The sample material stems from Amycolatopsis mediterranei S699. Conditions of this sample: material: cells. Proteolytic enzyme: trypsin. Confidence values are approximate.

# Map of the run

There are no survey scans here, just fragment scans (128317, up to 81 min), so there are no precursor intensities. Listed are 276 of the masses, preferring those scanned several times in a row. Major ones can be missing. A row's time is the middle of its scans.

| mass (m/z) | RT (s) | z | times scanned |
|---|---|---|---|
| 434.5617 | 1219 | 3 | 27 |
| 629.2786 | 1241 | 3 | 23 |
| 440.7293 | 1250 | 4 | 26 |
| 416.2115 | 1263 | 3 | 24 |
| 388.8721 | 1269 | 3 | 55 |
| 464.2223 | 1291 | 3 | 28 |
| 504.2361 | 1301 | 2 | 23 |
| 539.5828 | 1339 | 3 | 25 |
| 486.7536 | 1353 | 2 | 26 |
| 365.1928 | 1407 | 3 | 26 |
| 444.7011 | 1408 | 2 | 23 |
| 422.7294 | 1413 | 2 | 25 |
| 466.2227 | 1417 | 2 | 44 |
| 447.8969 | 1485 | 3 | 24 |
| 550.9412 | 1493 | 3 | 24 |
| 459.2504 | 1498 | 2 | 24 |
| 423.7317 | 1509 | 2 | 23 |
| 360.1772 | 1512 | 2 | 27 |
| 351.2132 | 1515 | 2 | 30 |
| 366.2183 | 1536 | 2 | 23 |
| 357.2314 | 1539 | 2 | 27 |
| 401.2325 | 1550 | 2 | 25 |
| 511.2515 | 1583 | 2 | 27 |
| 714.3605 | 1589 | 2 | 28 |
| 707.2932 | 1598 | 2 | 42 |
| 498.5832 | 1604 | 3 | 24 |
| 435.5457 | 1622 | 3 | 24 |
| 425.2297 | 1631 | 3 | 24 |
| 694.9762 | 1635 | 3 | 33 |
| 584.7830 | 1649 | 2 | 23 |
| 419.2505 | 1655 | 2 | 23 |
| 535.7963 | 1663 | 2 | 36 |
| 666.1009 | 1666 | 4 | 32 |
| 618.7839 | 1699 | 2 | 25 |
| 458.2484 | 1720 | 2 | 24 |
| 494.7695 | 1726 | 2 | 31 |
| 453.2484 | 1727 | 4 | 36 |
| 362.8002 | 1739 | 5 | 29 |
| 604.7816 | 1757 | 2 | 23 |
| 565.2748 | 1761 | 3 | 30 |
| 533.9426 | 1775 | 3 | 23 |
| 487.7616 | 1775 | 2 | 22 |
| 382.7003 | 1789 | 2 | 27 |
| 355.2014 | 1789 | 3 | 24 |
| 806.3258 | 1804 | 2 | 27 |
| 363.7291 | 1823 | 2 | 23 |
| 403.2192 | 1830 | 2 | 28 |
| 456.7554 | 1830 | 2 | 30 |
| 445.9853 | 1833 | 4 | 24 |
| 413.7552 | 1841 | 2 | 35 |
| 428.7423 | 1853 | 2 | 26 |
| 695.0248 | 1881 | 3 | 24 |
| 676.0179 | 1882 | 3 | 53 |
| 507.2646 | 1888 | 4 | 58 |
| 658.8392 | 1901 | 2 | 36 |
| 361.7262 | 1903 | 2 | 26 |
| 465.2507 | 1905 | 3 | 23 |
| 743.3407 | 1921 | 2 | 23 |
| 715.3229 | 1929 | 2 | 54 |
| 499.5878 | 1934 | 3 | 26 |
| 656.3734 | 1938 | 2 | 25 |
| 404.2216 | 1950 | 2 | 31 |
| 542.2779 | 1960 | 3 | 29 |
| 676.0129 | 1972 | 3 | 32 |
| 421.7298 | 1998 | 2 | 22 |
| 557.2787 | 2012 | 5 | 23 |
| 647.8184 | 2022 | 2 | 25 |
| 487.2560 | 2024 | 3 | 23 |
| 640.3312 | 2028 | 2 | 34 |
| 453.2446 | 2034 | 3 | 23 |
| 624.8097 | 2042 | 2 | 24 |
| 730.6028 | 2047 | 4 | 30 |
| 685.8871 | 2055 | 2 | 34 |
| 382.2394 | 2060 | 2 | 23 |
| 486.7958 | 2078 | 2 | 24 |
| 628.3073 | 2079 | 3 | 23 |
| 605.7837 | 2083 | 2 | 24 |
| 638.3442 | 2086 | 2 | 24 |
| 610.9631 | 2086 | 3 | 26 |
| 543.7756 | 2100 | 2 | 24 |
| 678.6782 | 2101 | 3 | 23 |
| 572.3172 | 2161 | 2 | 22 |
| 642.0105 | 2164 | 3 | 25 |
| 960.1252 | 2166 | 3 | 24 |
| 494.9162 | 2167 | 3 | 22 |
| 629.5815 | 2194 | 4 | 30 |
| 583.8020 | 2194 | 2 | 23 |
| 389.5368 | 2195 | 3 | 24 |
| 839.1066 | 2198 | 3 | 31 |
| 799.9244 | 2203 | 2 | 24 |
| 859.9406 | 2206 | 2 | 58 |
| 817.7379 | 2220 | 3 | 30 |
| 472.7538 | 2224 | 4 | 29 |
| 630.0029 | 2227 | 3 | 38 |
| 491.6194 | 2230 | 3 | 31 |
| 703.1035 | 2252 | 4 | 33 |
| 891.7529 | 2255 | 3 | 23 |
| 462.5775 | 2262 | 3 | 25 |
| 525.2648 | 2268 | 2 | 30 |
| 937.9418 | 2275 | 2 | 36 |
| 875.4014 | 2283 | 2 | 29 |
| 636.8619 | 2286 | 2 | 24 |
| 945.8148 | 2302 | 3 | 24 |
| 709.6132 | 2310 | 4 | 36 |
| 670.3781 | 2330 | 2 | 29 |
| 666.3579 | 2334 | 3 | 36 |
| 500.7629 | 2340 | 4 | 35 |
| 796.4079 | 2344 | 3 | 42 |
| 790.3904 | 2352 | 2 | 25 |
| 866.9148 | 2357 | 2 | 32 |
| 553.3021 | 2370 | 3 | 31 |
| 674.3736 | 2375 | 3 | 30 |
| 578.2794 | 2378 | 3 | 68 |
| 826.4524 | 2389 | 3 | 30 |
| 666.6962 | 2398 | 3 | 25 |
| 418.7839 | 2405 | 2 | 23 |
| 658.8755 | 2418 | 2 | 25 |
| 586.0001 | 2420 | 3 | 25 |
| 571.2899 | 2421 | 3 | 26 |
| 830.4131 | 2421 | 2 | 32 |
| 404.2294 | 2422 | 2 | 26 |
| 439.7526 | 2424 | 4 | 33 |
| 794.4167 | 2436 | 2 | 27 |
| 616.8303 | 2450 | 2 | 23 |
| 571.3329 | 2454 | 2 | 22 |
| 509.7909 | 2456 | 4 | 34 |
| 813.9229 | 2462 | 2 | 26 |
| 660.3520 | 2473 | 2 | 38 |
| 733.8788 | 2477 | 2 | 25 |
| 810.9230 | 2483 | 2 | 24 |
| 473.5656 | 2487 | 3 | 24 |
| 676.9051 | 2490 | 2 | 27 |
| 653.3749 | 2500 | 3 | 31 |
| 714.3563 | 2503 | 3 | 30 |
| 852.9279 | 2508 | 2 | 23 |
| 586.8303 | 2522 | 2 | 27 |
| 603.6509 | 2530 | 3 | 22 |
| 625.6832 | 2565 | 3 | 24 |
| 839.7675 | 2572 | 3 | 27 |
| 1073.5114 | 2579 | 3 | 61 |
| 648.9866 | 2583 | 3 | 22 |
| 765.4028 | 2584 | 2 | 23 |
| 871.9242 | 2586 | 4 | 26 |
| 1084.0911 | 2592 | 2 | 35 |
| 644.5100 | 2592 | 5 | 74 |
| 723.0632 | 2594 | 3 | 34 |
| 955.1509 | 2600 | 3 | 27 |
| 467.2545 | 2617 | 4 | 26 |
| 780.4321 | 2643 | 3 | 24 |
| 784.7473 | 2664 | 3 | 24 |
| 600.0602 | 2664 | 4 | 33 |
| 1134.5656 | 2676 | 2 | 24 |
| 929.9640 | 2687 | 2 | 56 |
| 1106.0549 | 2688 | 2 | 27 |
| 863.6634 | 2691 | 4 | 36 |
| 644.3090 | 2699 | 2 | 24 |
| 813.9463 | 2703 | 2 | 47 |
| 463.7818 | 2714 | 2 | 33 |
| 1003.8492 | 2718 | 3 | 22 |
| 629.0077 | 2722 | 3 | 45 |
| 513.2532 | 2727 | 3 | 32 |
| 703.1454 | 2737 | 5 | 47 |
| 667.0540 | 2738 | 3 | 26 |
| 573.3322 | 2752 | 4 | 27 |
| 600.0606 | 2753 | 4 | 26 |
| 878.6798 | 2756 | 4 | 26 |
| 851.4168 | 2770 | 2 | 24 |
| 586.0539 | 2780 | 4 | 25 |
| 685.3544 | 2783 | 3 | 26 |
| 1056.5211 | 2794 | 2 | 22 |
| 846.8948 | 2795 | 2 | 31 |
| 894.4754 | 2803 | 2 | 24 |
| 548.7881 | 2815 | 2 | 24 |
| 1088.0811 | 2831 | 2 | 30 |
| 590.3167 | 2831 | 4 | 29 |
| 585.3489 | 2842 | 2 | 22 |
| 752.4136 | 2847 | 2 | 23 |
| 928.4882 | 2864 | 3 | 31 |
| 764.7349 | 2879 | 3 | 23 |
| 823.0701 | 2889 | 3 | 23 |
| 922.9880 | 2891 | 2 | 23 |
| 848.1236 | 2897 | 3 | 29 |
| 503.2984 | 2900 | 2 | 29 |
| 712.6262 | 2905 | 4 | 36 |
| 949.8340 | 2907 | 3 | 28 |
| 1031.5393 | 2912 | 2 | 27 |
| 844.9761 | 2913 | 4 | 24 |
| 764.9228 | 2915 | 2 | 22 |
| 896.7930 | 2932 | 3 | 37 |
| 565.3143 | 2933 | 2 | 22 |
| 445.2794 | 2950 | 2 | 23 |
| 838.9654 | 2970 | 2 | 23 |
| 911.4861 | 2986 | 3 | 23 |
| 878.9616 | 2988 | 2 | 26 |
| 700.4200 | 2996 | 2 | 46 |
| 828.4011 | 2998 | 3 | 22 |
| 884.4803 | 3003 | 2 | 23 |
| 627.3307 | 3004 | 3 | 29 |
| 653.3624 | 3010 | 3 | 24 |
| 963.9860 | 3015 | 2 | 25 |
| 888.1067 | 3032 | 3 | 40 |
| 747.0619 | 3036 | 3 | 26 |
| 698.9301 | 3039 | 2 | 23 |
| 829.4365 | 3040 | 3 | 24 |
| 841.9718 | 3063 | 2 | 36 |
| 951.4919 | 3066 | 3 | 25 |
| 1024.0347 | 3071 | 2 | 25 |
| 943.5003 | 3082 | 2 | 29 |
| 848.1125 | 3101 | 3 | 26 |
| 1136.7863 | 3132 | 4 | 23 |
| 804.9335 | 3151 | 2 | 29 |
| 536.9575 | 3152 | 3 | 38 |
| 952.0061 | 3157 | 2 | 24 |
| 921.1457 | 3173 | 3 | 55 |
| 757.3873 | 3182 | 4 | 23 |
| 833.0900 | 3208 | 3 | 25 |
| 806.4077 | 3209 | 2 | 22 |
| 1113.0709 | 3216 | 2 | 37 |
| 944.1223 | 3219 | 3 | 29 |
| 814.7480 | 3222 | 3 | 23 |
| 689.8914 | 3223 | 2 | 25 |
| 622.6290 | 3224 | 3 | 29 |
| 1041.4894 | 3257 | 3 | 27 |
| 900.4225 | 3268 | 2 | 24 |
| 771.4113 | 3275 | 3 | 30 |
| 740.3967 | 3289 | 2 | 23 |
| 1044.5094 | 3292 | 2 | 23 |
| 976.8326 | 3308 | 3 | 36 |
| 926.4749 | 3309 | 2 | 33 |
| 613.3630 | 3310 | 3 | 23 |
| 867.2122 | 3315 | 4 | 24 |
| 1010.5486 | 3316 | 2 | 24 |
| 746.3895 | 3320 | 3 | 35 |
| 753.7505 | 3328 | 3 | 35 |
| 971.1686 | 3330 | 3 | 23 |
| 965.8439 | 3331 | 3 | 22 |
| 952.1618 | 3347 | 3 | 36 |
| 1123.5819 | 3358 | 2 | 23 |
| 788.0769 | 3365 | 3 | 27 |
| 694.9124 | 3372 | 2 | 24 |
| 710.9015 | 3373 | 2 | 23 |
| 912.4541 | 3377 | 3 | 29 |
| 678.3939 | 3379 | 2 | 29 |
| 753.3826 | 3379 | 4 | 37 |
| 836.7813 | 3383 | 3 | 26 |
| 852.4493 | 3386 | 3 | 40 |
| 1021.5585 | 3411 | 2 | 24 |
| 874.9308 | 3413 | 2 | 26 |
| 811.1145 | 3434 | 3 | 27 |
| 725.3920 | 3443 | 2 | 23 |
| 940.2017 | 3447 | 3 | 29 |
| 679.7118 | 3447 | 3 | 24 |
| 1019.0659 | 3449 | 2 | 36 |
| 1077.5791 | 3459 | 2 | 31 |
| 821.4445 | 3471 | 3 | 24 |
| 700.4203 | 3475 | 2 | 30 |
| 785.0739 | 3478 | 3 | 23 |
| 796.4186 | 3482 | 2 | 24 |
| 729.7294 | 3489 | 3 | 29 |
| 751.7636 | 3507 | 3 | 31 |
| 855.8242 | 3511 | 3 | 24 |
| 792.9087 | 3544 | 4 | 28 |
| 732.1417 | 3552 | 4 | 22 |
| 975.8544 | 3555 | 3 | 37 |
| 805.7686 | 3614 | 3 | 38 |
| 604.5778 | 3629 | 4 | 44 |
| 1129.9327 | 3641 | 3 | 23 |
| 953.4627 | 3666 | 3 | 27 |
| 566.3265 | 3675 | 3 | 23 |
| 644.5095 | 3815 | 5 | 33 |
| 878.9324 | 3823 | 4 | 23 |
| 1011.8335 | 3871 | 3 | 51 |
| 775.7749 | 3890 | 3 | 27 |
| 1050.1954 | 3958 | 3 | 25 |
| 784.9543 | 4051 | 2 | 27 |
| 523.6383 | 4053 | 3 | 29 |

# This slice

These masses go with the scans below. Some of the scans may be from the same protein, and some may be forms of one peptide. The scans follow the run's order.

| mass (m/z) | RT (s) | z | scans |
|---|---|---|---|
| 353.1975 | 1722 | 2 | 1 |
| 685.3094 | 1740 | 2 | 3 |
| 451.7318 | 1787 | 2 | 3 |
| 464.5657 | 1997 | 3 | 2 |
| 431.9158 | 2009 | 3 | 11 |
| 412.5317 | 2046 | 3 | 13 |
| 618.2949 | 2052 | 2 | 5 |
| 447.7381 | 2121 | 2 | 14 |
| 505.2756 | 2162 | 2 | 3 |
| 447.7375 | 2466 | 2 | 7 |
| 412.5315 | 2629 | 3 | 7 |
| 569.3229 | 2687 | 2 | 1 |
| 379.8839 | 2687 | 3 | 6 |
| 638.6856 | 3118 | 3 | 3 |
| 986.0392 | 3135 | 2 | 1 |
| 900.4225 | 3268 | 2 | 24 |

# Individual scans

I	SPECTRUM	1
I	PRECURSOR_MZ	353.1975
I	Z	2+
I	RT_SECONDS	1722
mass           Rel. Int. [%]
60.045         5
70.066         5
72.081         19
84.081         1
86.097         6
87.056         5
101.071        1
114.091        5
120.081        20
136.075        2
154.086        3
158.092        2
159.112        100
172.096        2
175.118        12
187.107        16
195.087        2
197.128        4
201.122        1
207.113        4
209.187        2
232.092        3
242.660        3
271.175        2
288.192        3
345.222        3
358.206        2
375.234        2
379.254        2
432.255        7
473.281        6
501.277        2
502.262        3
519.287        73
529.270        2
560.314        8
Annotation:
- y1, 175.118
- y3, 375.234
- y4, 432.255
- y5, 519.287
- b2, 187.107
- y1-NH3, 158.092
- y2-NH3, 271.175
- y3-NH3, 358.206
- y5-H2O, 501.277
- y5-NH3, 502.262
- a1, 60.045
- a2, 159.112
- internal SL, 201.122
- internal SGS, 232.092
- V immonium, 72.081
- L/I immonium, 86.097
ID: SVSGSLR
Confidence in the match: 0.98
Runners-up: none

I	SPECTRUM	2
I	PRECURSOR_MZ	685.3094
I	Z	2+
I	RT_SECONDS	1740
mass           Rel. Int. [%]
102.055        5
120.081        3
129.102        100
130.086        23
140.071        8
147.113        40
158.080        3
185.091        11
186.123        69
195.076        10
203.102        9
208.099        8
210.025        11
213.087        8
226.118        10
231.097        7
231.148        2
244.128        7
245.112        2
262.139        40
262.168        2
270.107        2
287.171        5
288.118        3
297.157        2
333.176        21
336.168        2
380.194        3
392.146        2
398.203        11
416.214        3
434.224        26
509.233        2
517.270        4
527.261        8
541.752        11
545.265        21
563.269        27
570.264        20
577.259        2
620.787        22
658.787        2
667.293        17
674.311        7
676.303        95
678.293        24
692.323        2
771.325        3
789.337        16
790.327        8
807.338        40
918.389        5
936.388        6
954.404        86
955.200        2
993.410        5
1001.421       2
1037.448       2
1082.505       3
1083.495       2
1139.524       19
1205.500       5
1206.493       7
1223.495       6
Annotation:
- y1, 147.113
- y2, 262.139
- y3, 333.176
- y4, 434.224
- y5, 563.269
- y6, 678.293
- y8, 954.404
- y9, 1082.505
- y9^2, 541.752
- y10, 1139.524
- y10^2, 570.264
- y11^2, 620.787
- b2, 231.097
- b3, 288.118
- b4, 416.214
- b6, 692.323
- b8, 936.388
- b9, 1037.448
- b11, 1223.495
- y1-H2O, 129.102
- y1-NH3, 130.086
- y2-H2O, 244.128
- y2-NH3, 245.112
- b2-H2O, 213.087
- b3-H2O, 270.107
- b4-H2O, 398.203
- b5-H2O, 545.265
- b6-H2O, 674.311
- b7-H2O, 789.337
- b7-NH3, 790.327
- b8-H2O, 918.389
- b11-H2O, 1205.500
- a1, 102.055
- a2, 203.102
- prec-H2O^2, 676.303
- internal GK, 186.123
- internal TGK, 287.171
- internal FED, 392.146
- F immonium, 120.081
- b11-H2O iso1, 1206.493
ID: ETGKFEDETADK
Confidence in the match: 0.99
Runners-up: none

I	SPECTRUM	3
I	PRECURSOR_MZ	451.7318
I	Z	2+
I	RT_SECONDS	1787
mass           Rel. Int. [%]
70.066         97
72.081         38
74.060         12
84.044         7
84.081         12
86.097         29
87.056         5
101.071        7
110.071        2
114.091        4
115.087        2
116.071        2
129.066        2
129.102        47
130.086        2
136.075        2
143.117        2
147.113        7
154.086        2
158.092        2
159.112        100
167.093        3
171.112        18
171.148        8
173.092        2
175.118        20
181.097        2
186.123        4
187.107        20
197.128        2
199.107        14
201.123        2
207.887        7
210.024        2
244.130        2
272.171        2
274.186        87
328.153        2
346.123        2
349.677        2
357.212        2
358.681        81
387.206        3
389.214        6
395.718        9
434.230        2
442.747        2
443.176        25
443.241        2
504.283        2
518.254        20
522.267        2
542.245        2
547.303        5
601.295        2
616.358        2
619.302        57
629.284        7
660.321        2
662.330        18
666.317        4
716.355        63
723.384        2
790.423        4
Annotation:
- y1, 175.118
- y2, 274.186
- y3, 389.214
- y4, 518.254
- y5, 619.302
- y6, 716.355
- y6^2, 358.681
- b2, 187.107
- y1-NH3, 158.092
- y5-H2O, 601.295
- y6-H2O^2, 349.677
- a2, 159.112
- internal PT-CO, 171.112
- internal PT-H2O, 181.097
- internal VP, 197.128
- internal PT, 199.107
- internal TED, 346.123
- internal PTED, 443.176
- internal PTEDV, 542.245
- P immonium, 70.066
- V immonium, 72.081
- T immonium, 74.060
- E-H2O immonium, 84.044
ID: SVPTEDVR
Confidence in the match: 0.99
Runners-up: none

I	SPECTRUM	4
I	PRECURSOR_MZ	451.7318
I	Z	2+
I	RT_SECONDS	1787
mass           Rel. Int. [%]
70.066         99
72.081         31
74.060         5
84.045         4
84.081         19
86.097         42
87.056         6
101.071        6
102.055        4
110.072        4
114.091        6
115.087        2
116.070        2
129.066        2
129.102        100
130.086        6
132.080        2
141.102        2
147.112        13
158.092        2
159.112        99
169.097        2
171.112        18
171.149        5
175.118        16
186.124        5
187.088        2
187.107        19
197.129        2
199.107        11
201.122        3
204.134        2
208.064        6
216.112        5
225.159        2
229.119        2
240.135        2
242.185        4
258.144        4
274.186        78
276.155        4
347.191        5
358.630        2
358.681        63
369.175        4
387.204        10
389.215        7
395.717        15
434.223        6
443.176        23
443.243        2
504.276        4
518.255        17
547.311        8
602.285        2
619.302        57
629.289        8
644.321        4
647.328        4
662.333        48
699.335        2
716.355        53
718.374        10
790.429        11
Same precursor as scan 3 and at about the same time. Shared peaks include scan 3's b2, y1, y2, y3, y4, y5, y6 and y6^2.
Annotation:
- y1, 175.118
- y2, 274.186
- y3, 389.215
- y4, 518.255
- y5, 619.302
- y6, 716.355
- y6^2, 358.681
- b2, 187.107
- y1-NH3, 158.092
- y6-NH3, 699.335
- b2-H2O, 169.097
- a2, 159.112
- internal PT-CO, 171.112
- internal VP, 197.129
- internal PT, 199.107
- internal PTED, 443.176
- P immonium, 70.066
- V immonium, 72.081
- T immonium, 74.060
- E-H2O immonium, 84.045
- E immonium, 102.055
ID: SVPTEDVR
Confidence in the match: 0.99
Runners-up: none

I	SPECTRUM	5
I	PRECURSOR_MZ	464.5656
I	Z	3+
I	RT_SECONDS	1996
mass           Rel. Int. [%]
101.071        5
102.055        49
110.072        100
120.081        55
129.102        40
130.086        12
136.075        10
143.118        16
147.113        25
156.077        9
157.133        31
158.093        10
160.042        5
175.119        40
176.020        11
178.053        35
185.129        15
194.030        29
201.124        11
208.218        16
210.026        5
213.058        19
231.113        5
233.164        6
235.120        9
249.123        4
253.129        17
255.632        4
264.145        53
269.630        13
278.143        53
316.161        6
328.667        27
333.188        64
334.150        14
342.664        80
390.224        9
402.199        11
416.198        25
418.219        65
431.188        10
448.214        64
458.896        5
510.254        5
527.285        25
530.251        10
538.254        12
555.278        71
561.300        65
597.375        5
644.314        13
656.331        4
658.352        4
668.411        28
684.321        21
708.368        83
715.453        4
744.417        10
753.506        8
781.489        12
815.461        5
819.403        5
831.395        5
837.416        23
Annotation:
- y1, 175.119
- y3, 333.188
- y4, 448.214
- y5, 561.300
- y6, 708.368
- y7, 837.416
- b3, 418.219
- b4, 555.278
- b4^2, 278.143
- b5, 684.321
- b5^2, 342.664
- b6, 831.395
- b6^2, 416.198
- b8^2, 530.251
- y1-NH3, 158.093
- y3-NH3, 316.161
- y4-NH3, 431.188
- y7-H2O, 819.403
- b4-NH3, 538.254
- b4-NH3^2, 269.630
- b5-NH3^2, 334.150
- a3, 390.224
- a4, 527.285
- E immonium, 102.055
- H immonium, 110.072
- F immonium, 120.081
ID: RFNHEFLDSAR
Confidence in the match: 0.99
Runners-up: none

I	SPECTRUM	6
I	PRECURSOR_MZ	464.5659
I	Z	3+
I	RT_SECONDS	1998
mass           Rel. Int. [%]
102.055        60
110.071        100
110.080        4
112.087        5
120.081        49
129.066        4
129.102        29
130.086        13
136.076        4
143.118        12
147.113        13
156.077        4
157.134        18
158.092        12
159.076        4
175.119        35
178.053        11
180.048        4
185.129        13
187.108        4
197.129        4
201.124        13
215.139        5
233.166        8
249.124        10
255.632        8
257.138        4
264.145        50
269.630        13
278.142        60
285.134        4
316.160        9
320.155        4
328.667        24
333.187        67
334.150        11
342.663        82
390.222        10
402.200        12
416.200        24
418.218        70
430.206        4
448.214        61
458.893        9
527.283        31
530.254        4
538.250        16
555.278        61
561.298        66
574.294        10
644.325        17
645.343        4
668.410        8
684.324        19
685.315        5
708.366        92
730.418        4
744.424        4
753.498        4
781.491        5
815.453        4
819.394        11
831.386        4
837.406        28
The same precursor as scan 5 and at about the same time. Shared peaks include scan 5's b6^2, b8^2, y1, y3, y4, y5, y6 and y7.
Annotation:
- y1, 175.119
- y3, 333.187
- y4, 448.214
- y5, 561.298
- y6, 708.366
- y7, 837.406
- b3, 418.218
- b4, 555.278
- b4^2, 278.142
- b5, 684.324
- b5^2, 342.663
- b6, 831.386
- b6^2, 416.200
- b8^2, 530.254
- y1-NH3, 158.092
- y3-NH3, 316.160
- y4-H2O, 430.206
- y7-H2O, 819.394
- b4-NH3, 538.250
- b4-NH3^2, 269.630
- b5-NH3^2, 334.150
- a3, 390.222
- a4, 527.283
- prec-NH3^3, 458.893
- internal SA, 159.076
- E immonium, 102.055
- H immonium, 110.071
- R-NH3 immonium, 112.087
- F immonium, 120.081
ID: RFNHEFLDSAR
Confidence in the match: 0.99
Runners-up: none

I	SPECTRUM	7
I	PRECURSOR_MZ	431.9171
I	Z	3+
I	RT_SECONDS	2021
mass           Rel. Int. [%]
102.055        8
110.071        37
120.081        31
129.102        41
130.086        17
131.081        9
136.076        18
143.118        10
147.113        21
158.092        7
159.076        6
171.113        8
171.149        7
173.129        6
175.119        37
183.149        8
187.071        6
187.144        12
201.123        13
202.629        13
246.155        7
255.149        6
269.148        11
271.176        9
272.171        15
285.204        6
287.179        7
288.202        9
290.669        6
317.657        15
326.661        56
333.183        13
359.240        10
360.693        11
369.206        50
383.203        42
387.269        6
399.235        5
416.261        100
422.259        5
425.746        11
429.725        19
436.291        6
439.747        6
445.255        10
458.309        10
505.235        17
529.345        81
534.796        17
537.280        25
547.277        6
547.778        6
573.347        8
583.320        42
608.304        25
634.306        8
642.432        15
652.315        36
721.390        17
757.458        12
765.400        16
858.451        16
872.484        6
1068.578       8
Annotation:
- y1, 175.119
- y2, 288.202
- y3, 359.240
- y4, 416.261
- y5, 529.345
- y6, 642.432
- y7, 757.458
- y8, 872.484
- b2, 285.204
- b3, 422.259
- b4^2, 269.148
- b5, 652.315
- b5^2, 326.661
- b6, 765.400
- b6^2, 383.203
- b7^2, 439.747
- y1-NH3, 158.092
- y2-NH3, 271.176
- y4-NH3, 399.235
- b3-H2O^2, 202.629
- b5-H2O, 634.306
- b5-H2O^2, 317.657
- internal LG-CO, 143.118
- internal LG, 171.113
- H immonium, 110.071
ID: RKHDDILGAIR
Confidence in the match: 0.98
Runners-up: none
Probably co-isolated: KPPIHLAGFGEK, 3+, precursor 431.92. Ions: y1 147.113, b4 436.291, b5 573.347, y6 608.304, y7 721.390, y8 858.451, y10 1068.578

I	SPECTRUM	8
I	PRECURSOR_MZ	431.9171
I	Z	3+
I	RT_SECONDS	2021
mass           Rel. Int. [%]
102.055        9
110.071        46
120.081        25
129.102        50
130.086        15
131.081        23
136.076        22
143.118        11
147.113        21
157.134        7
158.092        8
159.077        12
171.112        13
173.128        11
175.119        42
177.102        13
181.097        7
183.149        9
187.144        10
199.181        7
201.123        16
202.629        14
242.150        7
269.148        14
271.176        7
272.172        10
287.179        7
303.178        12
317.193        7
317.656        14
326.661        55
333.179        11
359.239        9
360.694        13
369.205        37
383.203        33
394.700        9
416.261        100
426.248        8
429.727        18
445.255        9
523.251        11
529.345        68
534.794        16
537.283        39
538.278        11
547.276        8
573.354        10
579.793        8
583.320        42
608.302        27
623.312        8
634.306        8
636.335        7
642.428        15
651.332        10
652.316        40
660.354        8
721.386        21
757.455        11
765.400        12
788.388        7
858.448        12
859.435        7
The same precursor as scan 7 and at about the same time. Recurring here: scan 7's b6, b6^2, y1, y3, y4, y5, y6 and y7.
Annotation:
- y1, 175.119
- y3, 359.239
- y4, 416.261
- y5, 529.345
- y6, 642.428
- y7, 757.455
- b4, 537.283
- b4^2, 269.148
- b5, 652.316
- b5^2, 326.661
- b6, 765.400
- b6^2, 383.203
- y1-NH3, 158.092
- y2-NH3, 271.176
- b3-H2O^2, 202.629
- b5-H2O, 634.306
- b5-H2O^2, 317.656
- internal LG-CO, 143.118
- internal LG, 171.112
- internal LGA, 242.150
- H immonium, 110.071
ID: RKHDDILGAIR
Confidence in the match: 0.98
Runners-up: none
Probably co-isolated: KPPIHLAGFGEK, 3+, precursor 431.92. Ions: y1 147.113, b5 573.354, y6 608.302, y7 721.386, y8 858.448

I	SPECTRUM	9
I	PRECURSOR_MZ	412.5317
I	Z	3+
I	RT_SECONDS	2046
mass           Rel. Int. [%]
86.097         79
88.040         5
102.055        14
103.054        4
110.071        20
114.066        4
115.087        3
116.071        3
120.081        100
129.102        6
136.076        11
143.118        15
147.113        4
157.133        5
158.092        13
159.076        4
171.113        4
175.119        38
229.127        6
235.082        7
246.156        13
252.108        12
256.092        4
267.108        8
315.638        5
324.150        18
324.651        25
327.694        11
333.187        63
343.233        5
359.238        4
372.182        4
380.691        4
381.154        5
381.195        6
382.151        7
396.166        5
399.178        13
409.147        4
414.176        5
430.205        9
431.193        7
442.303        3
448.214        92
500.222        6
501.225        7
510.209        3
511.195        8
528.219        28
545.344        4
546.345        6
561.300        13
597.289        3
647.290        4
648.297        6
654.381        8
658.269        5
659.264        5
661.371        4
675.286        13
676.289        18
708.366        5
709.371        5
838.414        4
Against scan 5, this peptide measures about 156.10 Da lighter. Recurring here: that scan's y1, y3, y4, y5 and y6. Moved by the same mass: that scan's b4 to 399.178 (b3 here), b5 to 528.219 (b4 here), b6 to 675.286 (b5 here).
Annotation:
- y1, 175.119
- y2, 246.156
- y3, 333.187
- y4, 448.214
- y5, 561.300
- y6, 708.366
- b3, 399.178
- b4, 528.219
- b5, 675.286
- y1-NH3, 158.092
- y2-NH3, 229.127
- y4-H2O, 430.205
- b3-NH3, 382.151
- b4-H2O, 510.209
- b4-NH3, 511.195
- a4, 500.222
- a5, 647.290
- internal SA, 159.076
- internal NH, 252.108
- internal HE, 267.108
- internal NHE, 381.154
- internal HEF-H2O, 396.166
- internal HEF, 414.176
- L/I immonium, 86.097
- D immonium, 88.040
- E immonium, 102.055
- H immonium, 110.071
- F immonium, 120.081
ID: FNHEFLDSAR
Confidence in the match: 0.99
Runners-up: none

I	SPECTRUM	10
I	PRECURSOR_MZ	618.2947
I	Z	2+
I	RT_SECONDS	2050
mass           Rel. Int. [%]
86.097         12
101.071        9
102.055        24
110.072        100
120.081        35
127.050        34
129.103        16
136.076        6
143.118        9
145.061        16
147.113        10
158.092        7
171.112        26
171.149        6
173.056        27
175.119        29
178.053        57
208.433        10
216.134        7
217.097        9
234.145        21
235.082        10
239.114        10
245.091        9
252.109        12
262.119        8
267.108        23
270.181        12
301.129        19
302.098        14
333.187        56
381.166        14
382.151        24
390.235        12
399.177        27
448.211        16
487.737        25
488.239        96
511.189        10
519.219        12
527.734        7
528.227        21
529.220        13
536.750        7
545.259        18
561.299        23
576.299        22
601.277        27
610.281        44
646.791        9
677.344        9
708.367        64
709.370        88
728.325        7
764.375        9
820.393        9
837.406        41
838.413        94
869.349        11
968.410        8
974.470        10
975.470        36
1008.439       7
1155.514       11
The same neutral mass as scan 9, at another charge and at about the same time. The peaks in common include that scan's b3, y1, y3, y4, y5 and y6.
Annotation:
- y1, 175.119
- y3, 333.187
- y4, 448.211
- y5, 561.299
- y6, 708.367
- y7, 837.406
- y8, 974.470
- y8^2, 487.737
- b2, 262.119
- b3, 399.177
- y1-NH3, 158.092
- b2-NH3, 245.091
- b3-H2O, 381.166
- b3-NH3, 382.151
- b4-NH3, 511.189
- L/I immonium, 86.097
- E immonium, 102.055
- H immonium, 110.072
- F immonium, 120.081
ID: FNHEFLDSAR
Confidence in the match: 0.99
Runners-up: none
Probably co-isolated: GDEVYHFDESTGEGVSK, 3+, precursor 619.27. Ions: y1 147.113, b2 173.056, y2 234.145, b3 302.098, y4 390.235, y6 576.299, y7 677.344, y8 764.375, y11 1155.514

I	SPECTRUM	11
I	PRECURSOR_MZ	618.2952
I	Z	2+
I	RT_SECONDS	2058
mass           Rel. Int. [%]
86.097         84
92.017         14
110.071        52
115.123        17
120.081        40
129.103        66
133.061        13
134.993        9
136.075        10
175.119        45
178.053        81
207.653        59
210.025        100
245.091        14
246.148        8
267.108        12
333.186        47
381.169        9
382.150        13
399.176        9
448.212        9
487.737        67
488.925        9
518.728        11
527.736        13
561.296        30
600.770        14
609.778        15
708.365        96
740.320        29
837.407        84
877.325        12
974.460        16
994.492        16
The same precursor as scan 10 and at about the same time. Shared peaks include that scan's y1, y3, y4, y5, y6, y7, y8 and y8^2.
Annotation:
- y1, 175.119
- y3, 333.186
- y4, 448.212
- y5, 561.296
- y6, 708.365
- y7, 837.407
- y8, 974.460
- y8^2, 487.737
- b3, 399.176
- b2-NH3, 245.091
- b3-H2O, 381.169
- b3-NH3, 382.150
- prec-NH3^2, 609.778
- internal HE, 267.108
- L/I immonium, 86.097
- H immonium, 110.071
- F immonium, 120.081
ID: FNHEFLDSAR
Confidence in the match: 0.99
Runners-up: none

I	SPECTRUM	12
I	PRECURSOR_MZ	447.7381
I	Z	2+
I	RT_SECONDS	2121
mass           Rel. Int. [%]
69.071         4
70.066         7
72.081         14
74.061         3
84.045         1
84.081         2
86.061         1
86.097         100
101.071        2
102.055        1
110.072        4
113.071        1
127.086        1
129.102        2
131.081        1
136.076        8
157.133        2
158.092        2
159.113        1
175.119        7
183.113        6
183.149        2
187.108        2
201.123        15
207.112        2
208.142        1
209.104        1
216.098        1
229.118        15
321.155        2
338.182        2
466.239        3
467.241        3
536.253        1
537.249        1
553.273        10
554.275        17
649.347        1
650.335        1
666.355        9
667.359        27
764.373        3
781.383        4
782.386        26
Annotation:
- y1, 175.119
- y2, 338.182
- y3, 466.239
- y4, 553.273
- y5, 666.355
- y6, 781.383
- b2, 229.118
- y1-NH3, 158.092
- y2-NH3, 321.155
- a2, 201.123
- internal SQ, 216.098
- Q-NH3 immonium, 84.045
- L/I immonium, 86.097
- Q immonium, 101.071
- Y immonium, 136.076
ID: IDLSQYR
Confidence in the match: 0.99
Runners-up: none

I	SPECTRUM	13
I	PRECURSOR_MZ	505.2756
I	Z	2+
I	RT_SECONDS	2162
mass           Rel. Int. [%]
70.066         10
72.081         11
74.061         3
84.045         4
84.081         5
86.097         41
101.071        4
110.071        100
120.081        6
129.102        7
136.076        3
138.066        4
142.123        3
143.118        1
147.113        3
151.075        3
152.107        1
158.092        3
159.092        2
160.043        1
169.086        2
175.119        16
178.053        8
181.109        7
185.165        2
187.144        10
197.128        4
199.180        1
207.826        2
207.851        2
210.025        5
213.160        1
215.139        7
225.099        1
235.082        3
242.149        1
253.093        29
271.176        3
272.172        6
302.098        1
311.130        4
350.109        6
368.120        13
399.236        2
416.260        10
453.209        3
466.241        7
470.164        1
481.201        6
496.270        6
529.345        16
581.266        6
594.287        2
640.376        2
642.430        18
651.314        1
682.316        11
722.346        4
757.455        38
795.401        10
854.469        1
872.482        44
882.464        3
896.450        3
Against scan 7, this peptide measures about 284.19 Da lighter. Recurring here: scan 7's y1, y4, y5, y6, y7 and y8. Moved by the same mass: that scan's b5 to 368.120 (b3 here), b6 to 481.201 (b4 here).
Annotation:
- y1, 175.119
- y4, 416.260
- y5, 529.345
- y6, 642.430
- y7, 757.455
- y8, 872.482
- b2, 253.093
- b3, 368.120
- b4, 481.201
- b5, 594.287
- b6, 651.314
- b7, 722.346
- y1-NH3, 158.092
- y2-NH3, 271.176
- y4-NH3, 399.236
- y8-H2O, 854.469
- b2-H2O, 235.082
- b3-H2O, 350.109
- a2, 225.099
- a4, 453.209
- prec-H2O^2, 496.270
- internal LGA, 242.149
- L/I immonium, 86.097
- H immonium, 110.071
ID: HDDILGAIR
Confidence in the match: 0.99
Runners-up: none

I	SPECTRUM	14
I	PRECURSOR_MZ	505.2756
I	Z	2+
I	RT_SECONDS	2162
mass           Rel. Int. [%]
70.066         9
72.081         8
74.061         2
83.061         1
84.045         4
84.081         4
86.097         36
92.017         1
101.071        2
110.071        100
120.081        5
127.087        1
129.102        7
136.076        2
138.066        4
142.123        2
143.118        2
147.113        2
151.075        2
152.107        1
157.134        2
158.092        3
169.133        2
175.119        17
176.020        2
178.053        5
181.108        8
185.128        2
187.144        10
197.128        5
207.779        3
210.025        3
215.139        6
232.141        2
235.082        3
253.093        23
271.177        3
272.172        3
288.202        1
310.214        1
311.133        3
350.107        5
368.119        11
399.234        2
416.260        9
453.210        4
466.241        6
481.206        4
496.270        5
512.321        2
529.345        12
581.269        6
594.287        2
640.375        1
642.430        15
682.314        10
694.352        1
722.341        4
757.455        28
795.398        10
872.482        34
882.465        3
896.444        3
Same precursor as scan 13 and at about the same time. Recurring here: that scan's b5, b7, y1, y4, y5, y6, y7 and y8.
Annotation:
- y1, 175.119
- y2, 288.202
- y4, 416.260
- y5, 529.345
- y6, 642.430
- y7, 757.455
- y8, 872.482
- b2, 253.093
- b3, 368.119
- b4, 481.206
- b5, 594.287
- b7, 722.341
- y1-NH3, 158.092
- y2-NH3, 271.177
- y4-NH3, 399.234
- y5-NH3, 512.321
- b2-H2O, 235.082
- b3-H2O, 350.107
- a4, 453.210
- a7, 694.352
- prec-H2O^2, 496.270
- internal AI-CO, 157.134
- internal AI, 185.128
- L/I immonium, 86.097
- H immonium, 110.071
ID: HDDILGAIR
Confidence in the match: 0.99
Runners-up: none

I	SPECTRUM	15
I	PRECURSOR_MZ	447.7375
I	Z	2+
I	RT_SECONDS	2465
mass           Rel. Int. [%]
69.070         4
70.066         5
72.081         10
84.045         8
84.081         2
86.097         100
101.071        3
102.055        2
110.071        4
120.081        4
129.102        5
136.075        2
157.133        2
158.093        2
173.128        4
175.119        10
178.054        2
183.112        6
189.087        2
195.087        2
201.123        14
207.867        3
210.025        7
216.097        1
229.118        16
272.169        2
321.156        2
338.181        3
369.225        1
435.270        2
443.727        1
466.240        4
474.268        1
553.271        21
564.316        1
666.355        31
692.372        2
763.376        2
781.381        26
Same precursor as scan 12, but 6 min later. Recurring here: scan 12's b2, y1, y2, y3, y4, y5 and y6.
Annotation:
- y1, 175.119
- y2, 338.181
- y3, 466.240
- y4, 553.271
- y5, 666.355
- y6, 781.381
- b2, 229.118
- y1-NH3, 158.093
- y2-NH3, 321.156
- y6-H2O, 763.376
- a2, 201.123
- internal SQ, 216.097
- Q-NH3 immonium, 84.045
- L/I immonium, 86.097
- Q immonium, 101.071
- Y immonium, 136.075
ID: IDLSQYR
Confidence in the match: 0.99
Runners-up: none

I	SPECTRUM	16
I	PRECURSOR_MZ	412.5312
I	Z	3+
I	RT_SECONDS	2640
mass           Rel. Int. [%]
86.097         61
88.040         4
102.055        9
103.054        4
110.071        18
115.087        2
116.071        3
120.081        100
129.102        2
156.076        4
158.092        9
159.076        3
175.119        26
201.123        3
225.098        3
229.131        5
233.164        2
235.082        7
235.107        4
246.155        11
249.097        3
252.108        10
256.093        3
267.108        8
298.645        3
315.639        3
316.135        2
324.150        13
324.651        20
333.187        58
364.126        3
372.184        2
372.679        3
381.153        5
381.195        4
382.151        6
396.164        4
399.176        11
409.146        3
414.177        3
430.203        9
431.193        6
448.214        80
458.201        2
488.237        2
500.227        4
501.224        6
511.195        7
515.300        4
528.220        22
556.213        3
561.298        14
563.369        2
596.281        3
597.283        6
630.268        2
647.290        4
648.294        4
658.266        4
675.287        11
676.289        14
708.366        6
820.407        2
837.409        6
The same precursor as scan 9, but 10 min later. Recurring here: scan 9's b4, b5, y1, y2, y3, y4, y5 and y6.
Annotation:
- y1, 175.119
- y2, 246.155
- y3, 333.187
- y4, 448.214
- y5, 561.298
- y6, 708.366
- y7, 837.409
- b3, 399.176
- b4, 528.220
- b5, 675.287
- y1-NH3, 158.092
- y2-NH3, 229.131
- y4-H2O, 430.203
- b3-NH3, 382.151
- b4-NH3, 511.195
- b5-NH3, 658.266
- a4, 500.227
- a5, 647.290
- internal SA, 159.076
- internal HE-H2O, 249.097
- internal NH, 252.108
- internal HE, 267.108
- internal NHE, 381.153
- internal HEF-H2O, 396.164
- internal HEF, 414.177
- L/I immonium, 86.097
- D immonium, 88.040
- E immonium, 102.055
- H immonium, 110.071
- F immonium, 120.081
ID: FNHEFLDSAR
Confidence in the match: 0.99
Runners-up: none

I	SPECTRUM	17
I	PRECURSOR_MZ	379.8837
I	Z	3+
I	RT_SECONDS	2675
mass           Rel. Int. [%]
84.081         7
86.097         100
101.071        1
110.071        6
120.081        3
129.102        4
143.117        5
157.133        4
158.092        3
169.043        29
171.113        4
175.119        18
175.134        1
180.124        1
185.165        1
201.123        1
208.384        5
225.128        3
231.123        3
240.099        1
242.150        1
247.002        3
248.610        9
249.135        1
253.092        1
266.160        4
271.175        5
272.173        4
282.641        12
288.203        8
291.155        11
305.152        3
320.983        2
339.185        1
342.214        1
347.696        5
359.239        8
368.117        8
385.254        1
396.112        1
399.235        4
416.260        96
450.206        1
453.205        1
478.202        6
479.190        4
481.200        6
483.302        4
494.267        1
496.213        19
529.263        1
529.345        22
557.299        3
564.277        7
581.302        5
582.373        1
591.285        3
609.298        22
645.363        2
Relative to scan 13, the neutral mass is about 128.09 Da heavier. Recurring here: scan 13's y1, y4 and y5. Shifted by that mass: that scan's b3 to 496.213 (b4 here), b4 to 609.298 (b5 here).
Annotation:
- y1, 175.119
- y2, 288.203
- y3, 359.239
- y3^2, 180.124
- y4, 416.260
- y5, 529.345
- b2, 266.160
- b4, 496.213
- b4^2, 248.610
- b5, 609.298
- b5^2, 305.152
- y1-NH3, 158.092
- y2-NH3, 271.175
- y3-NH3, 342.214
- y4-NH3, 399.235
- b2-NH3, 249.135
- b4-H2O, 478.202
- b4-NH3, 479.190
- b4-NH3^2, 240.099
- b5-H2O, 591.285
- a5, 581.302
- internal LG-CO, 143.117
- internal LG, 171.113
- internal LGA, 242.150
- internal HD, 253.092
- internal HDD, 368.117
- internal HDDI, 481.200
- K-NH3 immonium, 84.081
- L/I immonium, 86.097
- H immonium, 110.071
ID: KHDDILGAIR
Confidence in the match: 0.99
Runners-up: none

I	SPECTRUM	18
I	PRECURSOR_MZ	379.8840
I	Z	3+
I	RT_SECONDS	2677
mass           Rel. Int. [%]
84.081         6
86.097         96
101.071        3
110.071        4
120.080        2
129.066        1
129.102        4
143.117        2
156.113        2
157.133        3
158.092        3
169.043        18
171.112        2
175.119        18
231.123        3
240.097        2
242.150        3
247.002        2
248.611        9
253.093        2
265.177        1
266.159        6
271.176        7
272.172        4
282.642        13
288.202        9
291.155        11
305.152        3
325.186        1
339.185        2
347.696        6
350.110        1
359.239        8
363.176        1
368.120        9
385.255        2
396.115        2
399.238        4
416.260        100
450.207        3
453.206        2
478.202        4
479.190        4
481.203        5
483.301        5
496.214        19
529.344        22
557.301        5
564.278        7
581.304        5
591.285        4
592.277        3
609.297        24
Same precursor as scan 17 and at about the same time. Shared peaks include that scan's b4^2, b5, b5^2, y1, y2, y3, y4 and y5.
Annotation:
- y1, 175.119
- y2, 288.202
- y3, 359.239
- y4, 416.260
- y5, 529.344
- y5^2, 265.177
- b2, 266.159
- b4, 496.214
- b4^2, 248.611
- b5, 609.297
- b5^2, 305.152
- y1-NH3, 158.092
- y2-NH3, 271.176
- y4-NH3, 399.238
- b3-H2O, 363.176
- b4-H2O, 478.202
- b4-NH3, 479.190
- b4-NH3^2, 240.097
- b5-H2O, 591.285
- a5, 581.304
- internal GA-CO, 101.071
- internal GA, 129.066
- internal LG-CO, 143.117
- internal LG, 171.112
- internal LGA, 242.150
- internal HD, 253.093
- internal HDD, 368.120
- internal HDDI, 481.203
- K-NH3 immonium, 84.081
- L/I immonium, 86.097
- H immonium, 110.071
ID: KHDDILGAIR
Confidence in the match: 0.99
Runners-up: none

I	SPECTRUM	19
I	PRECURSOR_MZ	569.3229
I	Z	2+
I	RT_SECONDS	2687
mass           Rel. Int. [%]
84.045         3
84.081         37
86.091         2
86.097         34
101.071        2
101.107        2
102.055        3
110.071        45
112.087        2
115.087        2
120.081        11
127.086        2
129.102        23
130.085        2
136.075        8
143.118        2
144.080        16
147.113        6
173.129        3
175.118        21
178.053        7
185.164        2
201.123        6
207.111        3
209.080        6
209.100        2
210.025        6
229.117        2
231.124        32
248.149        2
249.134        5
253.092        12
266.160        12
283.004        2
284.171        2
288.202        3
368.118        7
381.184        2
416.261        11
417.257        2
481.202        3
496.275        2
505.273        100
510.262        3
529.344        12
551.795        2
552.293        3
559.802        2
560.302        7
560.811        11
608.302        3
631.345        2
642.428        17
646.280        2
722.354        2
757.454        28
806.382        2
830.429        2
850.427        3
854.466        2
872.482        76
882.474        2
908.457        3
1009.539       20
Same neutral mass as scan 18, in a different charge state and at about the same time. The peaks in common include that scan's b2, y1, y2, y4 and y5.
Annotation:
- y1, 175.118
- y2, 288.202
- y4, 416.261
- y5, 529.344
- y6, 642.428
- y7, 757.454
- y8, 872.482
- y9, 1009.539
- y9^2, 505.273
- b2, 266.160
- b3, 381.184
- y8-H2O, 854.466
- b2-H2O, 248.149
- b2-NH3, 249.134
- a1, 101.107
- prec-NH3^2, 560.811
- internal DI-CO, 201.123
- internal DI, 229.117
- internal HD, 253.092
- internal HDD, 368.118
- internal HDDI, 481.202
- K-NH3 immonium, 84.081
- L/I immonium, 86.097
- H immonium, 110.071
- R-NH3 immonium, 112.087
ID: KHDDILGAIR
Confidence in the match: 0.99
Runners-up: none

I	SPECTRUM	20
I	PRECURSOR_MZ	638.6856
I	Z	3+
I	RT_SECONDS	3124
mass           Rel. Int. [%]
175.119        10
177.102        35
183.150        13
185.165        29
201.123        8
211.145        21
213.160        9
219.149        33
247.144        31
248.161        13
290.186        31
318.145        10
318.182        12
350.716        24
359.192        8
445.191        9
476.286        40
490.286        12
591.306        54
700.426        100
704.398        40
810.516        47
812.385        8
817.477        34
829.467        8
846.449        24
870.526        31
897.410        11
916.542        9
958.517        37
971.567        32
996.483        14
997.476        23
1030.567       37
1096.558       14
Annotation:
- y2, 248.161
- y4, 490.286
- y6, 700.426
- y6^2, 350.716
- y8, 870.526
- y9, 971.567
- b2, 201.123
- b4, 445.191
- y3-H2O, 359.192
- b9-H2O, 812.385
ID: LSDELGAGSLTGLPIIETK
Confidence in the match: 0.90
Runners-up: none

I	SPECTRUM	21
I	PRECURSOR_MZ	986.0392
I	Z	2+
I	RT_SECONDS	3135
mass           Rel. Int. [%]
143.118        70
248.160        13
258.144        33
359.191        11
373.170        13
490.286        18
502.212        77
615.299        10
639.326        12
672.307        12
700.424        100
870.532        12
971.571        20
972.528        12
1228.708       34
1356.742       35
Relative to scan 20, this peptide measures about 57.03 Da heavier. The peaks in common include that scan's y2, y4, y6, y8 and y9. Moved by the same mass: scan 20's b2 to 258.144, b4 to 502.212.
Annotation:
- y2, 248.160
- y4, 490.286
- y6, 700.424
- y8, 870.532
- y9, 971.571
- y12, 1228.708
- b2, 258.144
- b3, 373.170
- b4, 502.212
- b5, 615.299
- y3-H2O, 359.191
- a1, 143.118
ID: (cam)-LSDELGAGSLTGLPIIETK
Confidence in the match: 0.75
Runners-up: none

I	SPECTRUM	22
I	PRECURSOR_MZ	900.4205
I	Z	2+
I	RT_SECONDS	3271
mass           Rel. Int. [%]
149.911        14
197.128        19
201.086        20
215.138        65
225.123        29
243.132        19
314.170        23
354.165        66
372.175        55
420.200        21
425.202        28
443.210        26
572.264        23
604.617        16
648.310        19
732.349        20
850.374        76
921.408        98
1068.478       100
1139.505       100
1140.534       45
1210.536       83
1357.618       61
Annotation:
- y4, 420.200
- y6, 648.310
- y8, 850.374
- y9, 921.408
- y10, 1068.478
- y11, 1139.505
- y12, 1210.536
- y13, 1357.618
- b2, 243.132
- b3, 372.175
- b4, 443.210
- b7, 732.349
- b2-H2O, 225.123
- b3-H2O, 354.165
- b4-H2O, 425.202
- b5-H2O, 572.264
- a2, 215.138
- internal EA, 201.086
- internal LEA, 314.170
ID: ELEAFAAFASDLDDASK
Confidence in the match: 0.99
Runners-up: none

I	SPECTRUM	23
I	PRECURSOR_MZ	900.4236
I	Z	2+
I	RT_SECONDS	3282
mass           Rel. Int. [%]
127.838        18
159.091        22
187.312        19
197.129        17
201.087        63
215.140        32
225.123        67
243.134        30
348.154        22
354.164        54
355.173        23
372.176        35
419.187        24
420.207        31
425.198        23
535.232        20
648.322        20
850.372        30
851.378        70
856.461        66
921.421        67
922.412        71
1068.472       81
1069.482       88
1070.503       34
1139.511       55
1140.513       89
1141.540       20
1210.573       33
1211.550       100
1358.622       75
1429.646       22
Same precursor as scan 22 and at about the same time. The peaks in common include that scan's b2, b3, y4, y6, y8, y9, y10 and y11.
Annotation:
- y4, 420.207
- y5, 535.232
- y6, 648.322
- y8, 850.372
- y9, 921.421
- y10, 1068.472
- y11, 1139.511
- y12, 1210.573
- b2, 243.134
- b3, 372.176
- b2-H2O, 225.123
- b3-H2O, 354.164
- b4-H2O, 425.198
- a2, 215.140
- internal EA, 201.087
- internal EAF, 348.154
- y10 iso1, 1069.482
ID: ELEAFAAFASDLDDASK
Confidence in the match: 0.99
Runners-up: none

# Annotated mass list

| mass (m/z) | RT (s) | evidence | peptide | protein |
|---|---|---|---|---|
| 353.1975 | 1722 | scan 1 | SVSGSLR | atpA |
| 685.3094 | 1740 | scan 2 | ETGKFEDETADK | atpA |
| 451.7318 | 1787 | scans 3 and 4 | SVPTEDVR | atpA |
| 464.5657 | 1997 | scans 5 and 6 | RFNHEFLDSAR | atpA |
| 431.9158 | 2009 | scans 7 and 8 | RKHDDILGAIR | atpA |
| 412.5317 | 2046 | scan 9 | FNHEFLDSAR | atpA |
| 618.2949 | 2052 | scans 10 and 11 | FNHEFLDSAR | atpA |
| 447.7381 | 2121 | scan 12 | IDLSQYR | atpA |
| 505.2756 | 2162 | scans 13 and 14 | HDDILGAIR | atpA |
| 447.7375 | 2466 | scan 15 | IDLSQYR | atpA |
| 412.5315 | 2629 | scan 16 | FNHEFLDSAR | atpA |
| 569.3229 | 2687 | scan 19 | KHDDILGAIR | atpA |
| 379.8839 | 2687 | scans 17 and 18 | KHDDILGAIR | atpA |
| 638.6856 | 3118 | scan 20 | LSDELGAGSLTGLPIIETK | atpA |
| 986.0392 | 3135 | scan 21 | (cam)-LSDELGAGSLTGLPIIETK (uncertain) | atpA, if the peptide is right |
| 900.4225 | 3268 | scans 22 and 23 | ELEAFAAFASDLDDASK | atpA |

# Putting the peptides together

- Scans 1, 2, 3, 4, 5, 6, 7, 8, 9, 10, 11, 12, 13, 14, 15, 16, 17, 18, 19, 20, 22 and 23: 11 peptides of ATP synthase subunit alpha (atpA, A0A9R0P570). These scans cover residues 315-333, 388-418 and 458-499 of its 546 residues. Scan 21 may belong here too.